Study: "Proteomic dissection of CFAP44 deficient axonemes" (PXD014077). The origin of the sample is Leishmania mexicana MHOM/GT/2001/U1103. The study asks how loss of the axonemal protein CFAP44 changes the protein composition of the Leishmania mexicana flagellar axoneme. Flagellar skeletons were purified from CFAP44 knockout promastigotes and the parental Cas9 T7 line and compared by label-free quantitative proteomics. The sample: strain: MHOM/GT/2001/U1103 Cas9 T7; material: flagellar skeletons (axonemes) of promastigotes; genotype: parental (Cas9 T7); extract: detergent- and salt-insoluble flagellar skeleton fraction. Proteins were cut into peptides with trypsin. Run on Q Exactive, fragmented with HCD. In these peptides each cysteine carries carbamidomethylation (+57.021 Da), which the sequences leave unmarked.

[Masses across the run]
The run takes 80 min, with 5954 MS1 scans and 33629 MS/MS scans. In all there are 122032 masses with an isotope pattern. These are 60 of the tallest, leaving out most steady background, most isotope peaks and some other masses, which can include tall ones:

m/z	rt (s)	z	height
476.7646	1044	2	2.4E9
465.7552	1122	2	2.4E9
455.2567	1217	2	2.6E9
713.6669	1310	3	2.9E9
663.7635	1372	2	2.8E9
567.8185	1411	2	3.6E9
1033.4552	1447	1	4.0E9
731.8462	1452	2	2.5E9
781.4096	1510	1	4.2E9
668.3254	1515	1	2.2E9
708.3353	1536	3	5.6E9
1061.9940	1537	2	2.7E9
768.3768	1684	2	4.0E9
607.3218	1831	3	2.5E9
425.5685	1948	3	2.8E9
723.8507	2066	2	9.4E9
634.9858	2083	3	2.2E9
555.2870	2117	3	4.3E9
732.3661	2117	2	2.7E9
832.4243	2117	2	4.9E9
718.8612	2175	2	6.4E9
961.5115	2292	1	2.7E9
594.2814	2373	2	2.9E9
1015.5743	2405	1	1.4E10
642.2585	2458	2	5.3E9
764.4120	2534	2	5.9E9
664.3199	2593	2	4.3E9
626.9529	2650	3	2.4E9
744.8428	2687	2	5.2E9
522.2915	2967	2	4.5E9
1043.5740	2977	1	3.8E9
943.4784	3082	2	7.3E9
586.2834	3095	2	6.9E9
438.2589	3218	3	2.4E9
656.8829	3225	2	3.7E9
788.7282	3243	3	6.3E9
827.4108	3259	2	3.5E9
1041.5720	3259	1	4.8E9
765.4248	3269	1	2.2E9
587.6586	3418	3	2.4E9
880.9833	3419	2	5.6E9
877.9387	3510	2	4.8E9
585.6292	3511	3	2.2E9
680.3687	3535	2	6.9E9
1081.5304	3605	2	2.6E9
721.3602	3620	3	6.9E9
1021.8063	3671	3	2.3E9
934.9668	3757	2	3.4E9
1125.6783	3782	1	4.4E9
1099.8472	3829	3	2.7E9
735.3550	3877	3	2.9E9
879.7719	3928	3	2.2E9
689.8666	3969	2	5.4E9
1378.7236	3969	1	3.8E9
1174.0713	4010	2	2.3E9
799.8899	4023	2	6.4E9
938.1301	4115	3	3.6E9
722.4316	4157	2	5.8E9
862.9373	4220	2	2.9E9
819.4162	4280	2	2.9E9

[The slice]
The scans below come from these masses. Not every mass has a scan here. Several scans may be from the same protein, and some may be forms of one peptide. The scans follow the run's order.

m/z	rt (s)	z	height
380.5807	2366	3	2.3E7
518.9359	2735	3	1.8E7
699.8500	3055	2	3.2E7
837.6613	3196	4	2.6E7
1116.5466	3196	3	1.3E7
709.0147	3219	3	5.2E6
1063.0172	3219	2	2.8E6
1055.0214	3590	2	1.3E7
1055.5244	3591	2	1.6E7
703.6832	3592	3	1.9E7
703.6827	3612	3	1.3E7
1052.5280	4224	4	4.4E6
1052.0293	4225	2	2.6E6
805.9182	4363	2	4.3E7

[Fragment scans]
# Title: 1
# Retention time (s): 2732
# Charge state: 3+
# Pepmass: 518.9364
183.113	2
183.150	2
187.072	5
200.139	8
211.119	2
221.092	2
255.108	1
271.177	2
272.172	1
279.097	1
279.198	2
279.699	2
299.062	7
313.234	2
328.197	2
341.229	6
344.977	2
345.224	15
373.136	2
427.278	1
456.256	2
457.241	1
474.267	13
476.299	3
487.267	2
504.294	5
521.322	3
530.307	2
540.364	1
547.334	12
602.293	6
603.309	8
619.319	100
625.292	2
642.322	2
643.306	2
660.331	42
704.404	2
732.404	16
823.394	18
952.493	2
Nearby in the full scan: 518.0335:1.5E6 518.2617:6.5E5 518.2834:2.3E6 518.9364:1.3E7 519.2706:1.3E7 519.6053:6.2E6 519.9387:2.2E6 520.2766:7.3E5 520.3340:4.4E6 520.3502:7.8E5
Peptide call: RAIYDIYGEEGIR, probability 99%
Interpreted peaks: 345.224: y3, 474.267: y4, 603.309: y5, 660.331: y6, 823.394: y7, 341.229: b3, 504.294: b4, 619.319: b5, 732.404: b6, 952.493: b8, 271.177: y2-NH3, 328.197: y3-NH3, 456.256: y4-H2O, 457.241: y4-NH3, 642.322: y6-H2O, 643.306: y6-NH3, 211.119: b2-NH3, 487.267: b4-NH3, 602.293: b5-NH3, 625.292: b11-H2O++, 313.234: a3, 476.299: a4, 704.404: a6, 187.072: internal GE, 221.092: internal YG, 279.097: internal YD, 373.136: internal GEEG

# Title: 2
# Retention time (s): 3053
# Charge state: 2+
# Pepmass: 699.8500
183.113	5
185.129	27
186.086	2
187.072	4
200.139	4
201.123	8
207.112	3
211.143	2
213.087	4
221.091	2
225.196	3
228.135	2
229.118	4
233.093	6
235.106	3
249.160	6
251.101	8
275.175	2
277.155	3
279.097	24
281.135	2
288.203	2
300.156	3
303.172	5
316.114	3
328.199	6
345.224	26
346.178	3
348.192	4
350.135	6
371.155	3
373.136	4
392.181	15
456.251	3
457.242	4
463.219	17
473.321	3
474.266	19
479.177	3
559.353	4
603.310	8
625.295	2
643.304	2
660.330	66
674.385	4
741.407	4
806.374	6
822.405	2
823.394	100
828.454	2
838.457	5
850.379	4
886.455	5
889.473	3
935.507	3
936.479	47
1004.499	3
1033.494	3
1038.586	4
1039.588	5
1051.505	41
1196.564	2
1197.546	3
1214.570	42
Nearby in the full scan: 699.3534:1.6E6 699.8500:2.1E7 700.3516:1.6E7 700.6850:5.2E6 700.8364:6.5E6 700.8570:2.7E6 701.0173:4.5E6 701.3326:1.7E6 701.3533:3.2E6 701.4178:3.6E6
Relative to scan 1, the neutral mass is about 156.10 Da lighter. Recurring here: that scan's y3, y4, y5, y6 and y7. Shifted by that mass: scan 1's b3 to 185.129 (b2 here), b4 to 348.192 (b3 here), b5 to 463.219 (b4 here).
Peptide call: AIYDIYGEEGIR, probability 99%
Interpreted peaks: 288.203: y2, 345.224: y3, 474.266: y4, 603.310: y5, 660.330: y6, 823.394: y7, 936.479: y8, 1051.505: y9, 1214.570: y10, 185.129: b2, 348.192: b3, 463.219: b4, 328.199: y3-NH3, 457.242: y4-NH3, 643.304: y6-NH3, 806.374: y7-NH3, 1033.494: y9-H2O, 1196.564: y10-H2O, 1197.546: y10-NH3, 187.072: internal GE, 201.123: internal DI-CO, 221.091: internal YG, 229.118: internal DI, 249.160: internal IY-CO, 251.101: internal YD-CO, 277.155: internal IY, 279.097: internal YD, 300.156: internal EGI, 316.114: internal GEE, 350.135: internal YGE, 373.136: internal GEEG, 392.181: internal IYD, 479.177: internal YGEE

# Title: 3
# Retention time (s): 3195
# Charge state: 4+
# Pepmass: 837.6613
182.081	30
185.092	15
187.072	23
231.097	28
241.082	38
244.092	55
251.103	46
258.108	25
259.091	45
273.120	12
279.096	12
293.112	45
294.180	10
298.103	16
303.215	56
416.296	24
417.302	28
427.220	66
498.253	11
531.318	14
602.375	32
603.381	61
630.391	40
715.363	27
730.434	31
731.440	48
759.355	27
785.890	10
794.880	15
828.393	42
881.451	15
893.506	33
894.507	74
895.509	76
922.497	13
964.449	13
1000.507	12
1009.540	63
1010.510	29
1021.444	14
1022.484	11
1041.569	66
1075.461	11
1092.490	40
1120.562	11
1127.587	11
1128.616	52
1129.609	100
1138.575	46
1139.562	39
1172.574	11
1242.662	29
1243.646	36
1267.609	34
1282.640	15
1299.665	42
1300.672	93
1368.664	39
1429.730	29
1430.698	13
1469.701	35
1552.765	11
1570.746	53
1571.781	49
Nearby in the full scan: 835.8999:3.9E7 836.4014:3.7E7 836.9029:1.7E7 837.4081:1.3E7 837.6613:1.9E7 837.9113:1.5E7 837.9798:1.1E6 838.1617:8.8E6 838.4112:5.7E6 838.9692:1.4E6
Peptide call: QATWNATHAGAPTLDAAVTTTEESYEVRVEK via the M+1 peak, probability 85%
Interpreted peaks: 531.318: y4, 630.391: y5, 922.497: y7, 1009.540: y8, 1138.575: y9, 1267.609: y10, 1368.664: y11, 1469.701: y12, 1570.746: y13, 785.890: y13++, 1430.698: y27++, 1120.562: y9-H2O, 1552.765: y13-H2O, 1021.444: b10-NH3, 1092.490: b11-NH3, 759.355: b15-H2O++, 794.880: b16-H2O++, 258.108: internal DAA, 427.220: internal PTLD, 498.253: internal PTLDA

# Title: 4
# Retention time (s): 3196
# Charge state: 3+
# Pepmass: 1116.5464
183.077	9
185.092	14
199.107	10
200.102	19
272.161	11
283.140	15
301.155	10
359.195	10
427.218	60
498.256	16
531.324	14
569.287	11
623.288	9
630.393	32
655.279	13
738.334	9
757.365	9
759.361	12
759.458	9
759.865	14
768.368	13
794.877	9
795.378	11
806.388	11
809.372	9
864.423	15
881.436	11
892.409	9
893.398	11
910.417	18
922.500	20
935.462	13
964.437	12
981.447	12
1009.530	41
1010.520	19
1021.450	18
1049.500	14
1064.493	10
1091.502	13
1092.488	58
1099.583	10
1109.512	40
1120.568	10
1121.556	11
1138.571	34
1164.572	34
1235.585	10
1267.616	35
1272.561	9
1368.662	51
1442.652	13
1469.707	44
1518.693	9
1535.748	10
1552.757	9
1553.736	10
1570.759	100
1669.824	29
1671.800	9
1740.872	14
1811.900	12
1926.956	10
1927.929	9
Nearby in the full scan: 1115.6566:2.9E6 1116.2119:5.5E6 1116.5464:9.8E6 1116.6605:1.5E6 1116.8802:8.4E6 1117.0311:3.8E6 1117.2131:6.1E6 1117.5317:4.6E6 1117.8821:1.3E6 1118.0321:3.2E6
Peptide call: QATWNATHAGAPTLDAAVTTTEESYEVRVEK via the M+1 peak, probability 99%
Interpreted peaks: 531.324: y4, 630.393: y5, 922.500: y7, 1009.530: y8, 1138.571: y9, 1267.616: y10, 1368.662: y11, 1469.707: y12, 1570.759: y13, 1669.824: y14, 1740.872: y15, 1811.900: y16, 200.102: b2, 301.155: b3, 910.417: b8, 981.447: b9, 1109.512: b11, 768.368: b15++, 1120.568: y9-H2O, 1121.556: y9-NH3, 1552.757: y13-H2O, 1553.736: y13-NH3, 183.077: b2-NH3, 283.140: b3-H2O, 655.279: b6-NH3, 892.409: b8-H2O, 893.398: b8-NH3, 964.437: b9-NH3, 1021.450: b10-NH3, 1091.502: b11-H2O, 1092.488: b11-NH3, 1518.693: b15-NH3, 759.361: b15-H2O++, 794.877: b16-H2O++, 795.378: b16-NH3++, 199.107: internal PT, 272.161: internal AVT, 427.218: internal PTLD, 498.256: internal PTLDA, 759.865: b15-H2O++ iso1

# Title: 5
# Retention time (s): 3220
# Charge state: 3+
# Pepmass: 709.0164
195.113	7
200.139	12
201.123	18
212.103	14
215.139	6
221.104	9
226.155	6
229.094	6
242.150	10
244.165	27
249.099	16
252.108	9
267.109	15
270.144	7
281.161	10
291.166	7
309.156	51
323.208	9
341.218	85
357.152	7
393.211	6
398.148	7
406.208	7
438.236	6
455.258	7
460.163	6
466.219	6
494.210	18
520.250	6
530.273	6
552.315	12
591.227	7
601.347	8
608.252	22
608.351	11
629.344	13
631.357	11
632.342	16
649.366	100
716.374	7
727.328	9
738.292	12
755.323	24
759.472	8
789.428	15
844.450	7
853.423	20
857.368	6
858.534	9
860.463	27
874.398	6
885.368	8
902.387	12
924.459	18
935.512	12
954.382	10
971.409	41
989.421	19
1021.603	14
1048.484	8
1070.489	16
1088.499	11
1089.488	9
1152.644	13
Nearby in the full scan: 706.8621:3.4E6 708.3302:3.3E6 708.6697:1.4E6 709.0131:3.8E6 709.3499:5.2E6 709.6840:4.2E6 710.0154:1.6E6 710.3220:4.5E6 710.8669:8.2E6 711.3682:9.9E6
Peptide call: NNQHNFFSVIAGM[+15.9949]PPNPPK, probability 99%
Interpreted peaks: 244.165: y2, 341.218: y3, 455.258: y4, 552.315: y5, 649.366: y6, 853.423: y8, 924.459: y9, 229.094: b2, 357.152: b3, 494.210: b4, 608.252: b5, 755.323: b6, 902.387: b7, 989.421: b8, 1088.499: b9, 226.155: y2-H2O, 323.208: y3-H2O, 438.236: y4-NH3, 632.342: y6-NH3, 789.428: y8-CH4SO, 860.463: y9-CH4SO, 591.227: b5-NH3, 738.292: b6-NH3, 885.368: b7-NH3, 971.409: b8-H2O, 1070.489: b9-H2O, 727.328: a6, 874.398: a7, 195.113: internal PP, 212.103: internal PN, 242.150: internal IAG, 252.108: internal HN, 309.156: internal PPN, 406.208: internal PPNP
Likely co-fragmented peptide: MREIVSCQAGQCGNQIGSK (3+, m/z 708.33): 291.166: y3, 530.273: b4, 629.344: b5, 716.374: b6, 1048.484: y10

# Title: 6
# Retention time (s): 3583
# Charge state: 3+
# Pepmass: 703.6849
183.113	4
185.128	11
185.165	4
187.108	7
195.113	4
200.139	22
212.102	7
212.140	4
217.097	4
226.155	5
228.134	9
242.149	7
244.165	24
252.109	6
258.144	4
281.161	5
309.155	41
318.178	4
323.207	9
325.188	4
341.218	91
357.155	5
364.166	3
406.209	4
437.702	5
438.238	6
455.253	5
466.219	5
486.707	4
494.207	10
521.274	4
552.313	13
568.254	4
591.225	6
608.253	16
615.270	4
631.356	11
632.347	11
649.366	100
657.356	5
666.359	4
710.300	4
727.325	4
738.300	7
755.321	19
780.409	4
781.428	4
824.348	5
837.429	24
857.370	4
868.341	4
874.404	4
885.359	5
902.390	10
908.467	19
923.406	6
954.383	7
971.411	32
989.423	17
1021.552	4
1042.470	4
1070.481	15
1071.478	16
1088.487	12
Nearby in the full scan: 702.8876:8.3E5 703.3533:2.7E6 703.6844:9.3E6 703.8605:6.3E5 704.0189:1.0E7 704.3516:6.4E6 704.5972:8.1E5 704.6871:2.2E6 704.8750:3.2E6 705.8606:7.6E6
Relative to scan 5, this peptide measures about 15.99 Da lighter. Shared peaks include that scan's b6, b7, b8, b9, y2, y3, y5 and y6. Moved by the same mass: scan 5's y8 to 837.429, y9 to 908.467.
Peptide call: NNQHNFFSVIAGMPPNPPK, probability 99%
Interpreted peaks: 244.165: y2, 341.218: y3, 228.134: y4++, 552.313: y5, 649.366: y6, 325.188: y6++, 780.409: y7, 837.429: y8, 908.467: y9, 1021.552: y10, 357.155: b3, 494.207: b4, 608.253: b5, 755.321: b6, 902.390: b7, 989.423: b8, 1088.487: b9, 226.155: y2-H2O, 323.207: y3-H2O, 438.238: y4-NH3, 632.347: y6-NH3, 591.225: b5-NH3, 738.300: b6-NH3, 885.359: b7-NH3, 971.411: b8-H2O, 486.707: b8-NH3++, 1070.481: b9-H2O, 466.219: a4, 727.325: a6, 185.128: internal IA, 187.108: internal SV, 195.113: internal PP, 212.102: internal PN, 242.149: internal IAG, 252.109: internal HN, 309.155: internal PPN, 406.209: internal PPNP, 1071.478: b9-H2O iso1

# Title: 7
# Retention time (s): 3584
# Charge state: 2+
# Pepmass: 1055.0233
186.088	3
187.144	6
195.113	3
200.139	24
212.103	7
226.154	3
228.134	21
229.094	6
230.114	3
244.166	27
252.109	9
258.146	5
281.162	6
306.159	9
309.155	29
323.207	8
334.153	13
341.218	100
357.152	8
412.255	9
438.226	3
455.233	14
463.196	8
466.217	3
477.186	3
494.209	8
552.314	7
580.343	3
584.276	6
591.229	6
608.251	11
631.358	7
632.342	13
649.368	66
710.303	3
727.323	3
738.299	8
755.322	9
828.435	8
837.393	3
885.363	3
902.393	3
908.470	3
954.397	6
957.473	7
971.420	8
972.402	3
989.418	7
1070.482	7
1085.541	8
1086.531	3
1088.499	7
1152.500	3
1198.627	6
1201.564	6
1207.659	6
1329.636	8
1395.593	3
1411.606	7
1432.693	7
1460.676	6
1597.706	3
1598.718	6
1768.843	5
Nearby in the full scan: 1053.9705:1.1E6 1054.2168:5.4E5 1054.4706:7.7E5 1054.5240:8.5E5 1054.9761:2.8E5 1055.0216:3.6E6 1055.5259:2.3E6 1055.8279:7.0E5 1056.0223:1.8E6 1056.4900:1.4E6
Same neutral mass as scan 6, in a different charge state and at about the same time. Recurring here: that scan's b7, b8, b9, y2, y3, y5, y6 and y9.
Peptide call: NNQHNFFSVIAGMPPNPPK, probability 99%
Interpreted peaks: 244.166: y2, 341.218: y3, 552.314: y5, 649.368: y6, 908.470: y9, 1207.659: y12, 229.094: b2, 357.152: b3, 494.209: b4, 608.251: b5, 755.322: b6, 902.393: b7, 989.418: b8, 1088.499: b9, 1201.564: b10, 1329.636: b12, 1460.676: b13, 1768.843: b16, 226.154: y2-H2O, 323.207: y3-H2O, 632.342: y6-NH3, 477.186: b4-NH3, 591.229: b5-NH3, 738.299: b6-NH3, 885.363: b7-NH3, 971.420: b8-H2O, 972.402: b8-NH3, 1070.482: b9-H2O, 466.217: a4, 727.323: a6, 195.113: internal PP, 212.103: internal PN, 252.109: internal HN, 309.155: internal PPN

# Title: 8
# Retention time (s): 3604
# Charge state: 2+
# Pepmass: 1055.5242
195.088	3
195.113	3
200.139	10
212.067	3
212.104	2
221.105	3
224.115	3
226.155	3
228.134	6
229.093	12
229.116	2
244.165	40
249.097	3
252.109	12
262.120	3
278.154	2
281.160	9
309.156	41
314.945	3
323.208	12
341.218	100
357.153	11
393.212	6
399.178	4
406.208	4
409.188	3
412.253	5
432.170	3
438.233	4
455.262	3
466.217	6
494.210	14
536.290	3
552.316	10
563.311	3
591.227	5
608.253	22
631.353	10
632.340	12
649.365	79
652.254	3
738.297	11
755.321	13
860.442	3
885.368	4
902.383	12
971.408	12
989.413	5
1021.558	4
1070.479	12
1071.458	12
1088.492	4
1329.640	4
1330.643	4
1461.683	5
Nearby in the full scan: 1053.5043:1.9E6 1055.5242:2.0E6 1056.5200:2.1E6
Peptide call: NNQHNFFSVIAGMPPNPPK via the M+1 peak, probability 99%
Interpreted peaks: 244.165: y2, 341.218: y3, 455.262: y4, 552.316: y5, 649.365: y6, 1021.558: y10, 229.093: b2, 357.153: b3, 494.210: b4, 608.253: b5, 755.321: b6, 902.383: b7, 989.413: b8, 1088.492: b9, 1329.640: b12, 226.155: y2-H2O, 323.208: y3-H2O, 438.233: y4-NH3, 632.340: y6-NH3, 212.067: b2-NH3, 591.227: b5-NH3, 738.297: b6-NH3, 885.368: b7-NH3, 971.408: b8-H2O, 1070.479: b9-H2O, 1071.458: b9-NH3, 466.217: a4, 195.113: internal PP, 212.104: internal PN, 224.115: internal HN-CO, 252.109: internal HN, 262.120: internal NF, 309.156: internal PPN, 399.178: internal HNF, 406.208: internal PPNP, 409.188: internal NFF, 1330.643: b12 iso1

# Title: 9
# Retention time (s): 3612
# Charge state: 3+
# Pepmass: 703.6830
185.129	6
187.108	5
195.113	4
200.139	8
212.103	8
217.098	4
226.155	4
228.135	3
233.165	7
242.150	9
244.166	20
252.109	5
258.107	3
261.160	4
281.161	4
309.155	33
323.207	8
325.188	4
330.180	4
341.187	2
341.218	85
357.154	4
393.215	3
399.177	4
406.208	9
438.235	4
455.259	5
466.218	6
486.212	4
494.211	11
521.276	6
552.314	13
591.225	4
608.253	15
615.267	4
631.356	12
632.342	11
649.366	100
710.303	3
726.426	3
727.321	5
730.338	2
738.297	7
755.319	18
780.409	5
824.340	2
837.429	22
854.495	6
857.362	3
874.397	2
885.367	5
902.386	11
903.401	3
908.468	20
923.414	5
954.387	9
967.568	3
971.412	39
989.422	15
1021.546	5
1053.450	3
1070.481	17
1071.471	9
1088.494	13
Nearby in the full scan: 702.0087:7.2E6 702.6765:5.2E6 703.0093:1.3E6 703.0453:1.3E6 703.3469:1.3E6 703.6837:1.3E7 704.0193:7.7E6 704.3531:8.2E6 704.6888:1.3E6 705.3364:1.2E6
Same neutral mass as scan 7, in a different charge state and at about the same time. Recurring here: scan 7's b7, b8, b9, y2, y3, y5, y6 and y9.
Peptide call: NNQHNFFSVIAGMPPNPPK, probability 99%
Interpreted peaks: 244.166: y2, 341.218: y3, 455.259: y4, 228.135: y4++, 552.314: y5, 649.366: y6, 325.188: y6++, 780.409: y7, 837.429: y8, 908.468: y9, 1021.546: y10, 357.154: b3, 494.211: b4, 608.253: b5, 755.319: b6, 902.386: b7, 989.422: b8, 1088.494: b9, 226.155: y2-H2O, 323.207: y3-H2O, 438.235: y4-NH3, 632.342: y6-NH3, 591.225: b5-NH3, 738.297: b6-NH3, 885.367: b7-NH3, 971.412: b8-H2O, 486.212: b8-H2O++, 1070.481: b9-H2O, 1071.471: b9-NH3, 466.218: a4, 874.397: a7, 185.129: internal IA, 187.108: internal SV, 195.113: internal PP, 212.103: internal PN, 242.150: internal IAG, 252.109: internal HN, 309.155: internal PPN, 399.177: internal HNF, 406.208: internal PPNP

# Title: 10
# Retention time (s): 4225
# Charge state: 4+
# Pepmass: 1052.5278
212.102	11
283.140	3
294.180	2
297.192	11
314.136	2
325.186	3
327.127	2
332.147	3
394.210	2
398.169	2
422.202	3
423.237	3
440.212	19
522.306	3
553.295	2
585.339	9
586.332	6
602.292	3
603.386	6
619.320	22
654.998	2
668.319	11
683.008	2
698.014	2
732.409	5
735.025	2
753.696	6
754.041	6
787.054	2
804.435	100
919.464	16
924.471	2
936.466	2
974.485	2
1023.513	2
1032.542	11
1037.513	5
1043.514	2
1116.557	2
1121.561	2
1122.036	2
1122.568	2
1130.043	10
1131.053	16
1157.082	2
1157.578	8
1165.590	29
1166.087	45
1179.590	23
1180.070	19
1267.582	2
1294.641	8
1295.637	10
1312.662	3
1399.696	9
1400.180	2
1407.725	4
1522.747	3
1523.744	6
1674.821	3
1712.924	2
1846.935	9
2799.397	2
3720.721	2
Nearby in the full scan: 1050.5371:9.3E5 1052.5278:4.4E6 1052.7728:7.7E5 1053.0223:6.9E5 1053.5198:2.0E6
Peptide call: RAIYDIYGEEGIRHGGTGQQGVPGGIDLDFIDPNAVFTR via the M+3 peak, probability 85%
Interpreted peaks: 423.237: y3, 522.306: y4, 804.435: y7, 919.464: y8, 1032.542: y9, 1294.641: y11, 1407.725: y12, 1522.747: y13, 1846.935: y17, 619.320: b5, 732.409: b6, 1267.582: b11, 1037.513: b19++, 1130.043: b21++, 753.696: b21+++, 1179.590: b22++, 394.210: y7-NH3++, 1674.821: y15-H2O, 1121.561: y21-NH3++, 602.292: b5-NH3, 936.466: b17-NH3++, 212.102: internal PN, 283.140: internal PNA, 325.186: internal PGGI, 327.127: internal DPN, 398.169: internal DPNA, 440.212: internal IDPN, 553.295: internal PGGIDL, 1295.637: y11 iso1, 1523.744: y13 iso1

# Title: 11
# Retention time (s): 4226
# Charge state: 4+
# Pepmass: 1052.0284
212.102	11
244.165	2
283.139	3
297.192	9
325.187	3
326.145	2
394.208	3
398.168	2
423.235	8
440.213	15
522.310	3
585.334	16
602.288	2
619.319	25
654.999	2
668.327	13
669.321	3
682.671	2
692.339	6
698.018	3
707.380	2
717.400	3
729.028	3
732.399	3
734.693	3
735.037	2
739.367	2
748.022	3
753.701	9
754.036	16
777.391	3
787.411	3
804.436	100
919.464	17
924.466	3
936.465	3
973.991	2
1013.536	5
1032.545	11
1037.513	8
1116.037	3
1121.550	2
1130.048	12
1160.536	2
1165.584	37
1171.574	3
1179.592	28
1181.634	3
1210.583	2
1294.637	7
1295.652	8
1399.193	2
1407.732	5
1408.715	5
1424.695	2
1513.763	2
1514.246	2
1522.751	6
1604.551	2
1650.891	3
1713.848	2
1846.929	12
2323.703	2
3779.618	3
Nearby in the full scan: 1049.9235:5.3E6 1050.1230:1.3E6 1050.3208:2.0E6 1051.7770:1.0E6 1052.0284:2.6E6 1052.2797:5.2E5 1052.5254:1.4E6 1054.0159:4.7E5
Peptide call: RAIYDIYGEEGIRHGGTGQQGVPGGIDLDFIDPNAVFTR via the M+1 peak, probability 90%
Interpreted peaks: 423.235: y3, 522.310: y4, 707.380: y6, 804.436: y7, 919.464: y8, 1032.545: y9, 1294.637: y11, 1407.732: y12, 1522.751: y13, 1846.929: y17, 619.319: b5, 732.399: b6, 1210.583: b10, 1037.513: b19++, 734.693: b20+++, 1130.048: b21++, 753.701: b21+++, 1179.592: b22++, 1399.193: b27++, 787.411: y7-NH3, 394.208: y7-NH3++, 602.288: b5-NH3, 1713.848: b15-NH3, 936.465: b17-NH3++, 212.102: internal PN, 283.139: internal PNA, 325.187: internal PGGI, 398.168: internal DPNA, 440.213: internal IDPN, 754.036: b21+++ iso1

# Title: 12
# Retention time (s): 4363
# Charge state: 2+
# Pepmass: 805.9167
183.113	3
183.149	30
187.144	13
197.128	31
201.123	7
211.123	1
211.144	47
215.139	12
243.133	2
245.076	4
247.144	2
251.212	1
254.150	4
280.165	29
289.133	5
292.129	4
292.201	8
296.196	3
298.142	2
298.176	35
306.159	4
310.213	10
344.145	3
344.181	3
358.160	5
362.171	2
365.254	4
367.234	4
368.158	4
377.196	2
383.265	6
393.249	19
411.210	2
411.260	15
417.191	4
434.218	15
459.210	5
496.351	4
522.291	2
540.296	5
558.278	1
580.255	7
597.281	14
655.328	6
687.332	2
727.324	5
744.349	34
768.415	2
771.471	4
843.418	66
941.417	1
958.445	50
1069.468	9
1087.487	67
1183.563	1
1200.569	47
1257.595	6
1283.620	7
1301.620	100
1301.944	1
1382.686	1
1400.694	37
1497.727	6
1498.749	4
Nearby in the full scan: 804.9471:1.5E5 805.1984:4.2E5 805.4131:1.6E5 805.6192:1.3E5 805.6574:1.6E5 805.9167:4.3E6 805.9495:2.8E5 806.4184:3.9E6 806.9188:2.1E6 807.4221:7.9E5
Peptide call: LPVTLEDVFYGAMR, probability 99%
Interpreted peaks: 306.159: y2, 377.196: y3, 434.218: y4, 597.281: y5, 744.349: y6, 843.418: y7, 958.445: y8, 1087.487: y9, 1200.569: y10, 1301.620: y11, 1400.694: y12, 1497.727: y13, 211.144: b2, 310.213: b3, 411.260: b4, 768.415: b7, 289.133: y2-NH3, 417.191: y4-NH3, 580.255: y5-NH3, 727.324: y6-NH3, 941.417: y8-NH3, 1069.468: y9-H2O, 1382.686: y12-H2O, 292.201: b3-H2O, 393.249: b4-H2O, 183.149: a2, 383.265: a4, 183.113: internal VT-H2O, 187.144: internal TL-CO, 197.128: internal PV, 201.123: internal VT, 215.139: internal TL, 243.133: internal LE, 245.076: internal ED, 247.144: internal VF, 280.165: internal PVT-H2O, 292.129: internal YGA, 298.176: internal PVT, 344.145: internal EDV, 344.181: internal TLE, 358.160: internal LED, 362.171: internal DVF, 368.158: internal FYG, 459.210: internal TLED, 655.328: internal PVTLED

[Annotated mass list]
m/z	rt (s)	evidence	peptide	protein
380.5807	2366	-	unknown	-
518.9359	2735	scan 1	RAIYDIYGEEGIR	Heat shock protein-like protein (E9B2X2)
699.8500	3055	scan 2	AIYDIYGEEGIR	Heat shock protein-like protein (E9B2X2)
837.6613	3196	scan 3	QATWNATHAGAPTLDAAVTTTEESYEVRVEK via the M+1 peak	Heat shock protein-like protein (E9B2X2)
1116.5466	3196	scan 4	QATWNATHAGAPTLDAAVTTTEESYEVRVEK via the M+1 peak	Heat shock protein-like protein (E9B2X2)
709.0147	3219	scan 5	NNQHNFFSVIAGM[+15.9949]PPNPPK	Heat shock protein-like protein (E9B2X2)
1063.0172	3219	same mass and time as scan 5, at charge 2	NNQHNFFSVIAGM[+15.9949]PPNPPK	Heat shock protein-like protein (E9B2X2)
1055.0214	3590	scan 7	NNQHNFFSVIAGMPPNPPK	Heat shock protein-like protein (E9B2X2)
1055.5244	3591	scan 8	NNQHNFFSVIAGMPPNPPK via the M+1 peak	Heat shock protein-like protein (E9B2X2)
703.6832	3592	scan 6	NNQHNFFSVIAGMPPNPPK	Heat shock protein-like protein (E9B2X2)
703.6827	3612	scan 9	NNQHNFFSVIAGMPPNPPK	Heat shock protein-like protein (E9B2X2)
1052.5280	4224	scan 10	RAIYDIYGEEGIRHGGTGQQGVPGGIDLDFIDPNAVFTR via the M+3 peak	Heat shock protein-like protein (E9B2X2)
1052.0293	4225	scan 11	RAIYDIYGEEGIRHGGTGQQGVPGGIDLDFIDPNAVFTR via the M+1 peak	Heat shock protein-like protein (E9B2X2)
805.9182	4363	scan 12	LPVTLEDVFYGAMR	Heat shock protein-like protein (E9B2X2)

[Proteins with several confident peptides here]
- Scans 1, 2, 3, 4, 5, 6, 7, 8, 9, 10, 11 and 12: 6 peptides of Heat shock protein-like protein (LMXM_31_1940, E9B2X2). These scans cover residues 64-102, 121-139 and 147-191 of its 323 residues.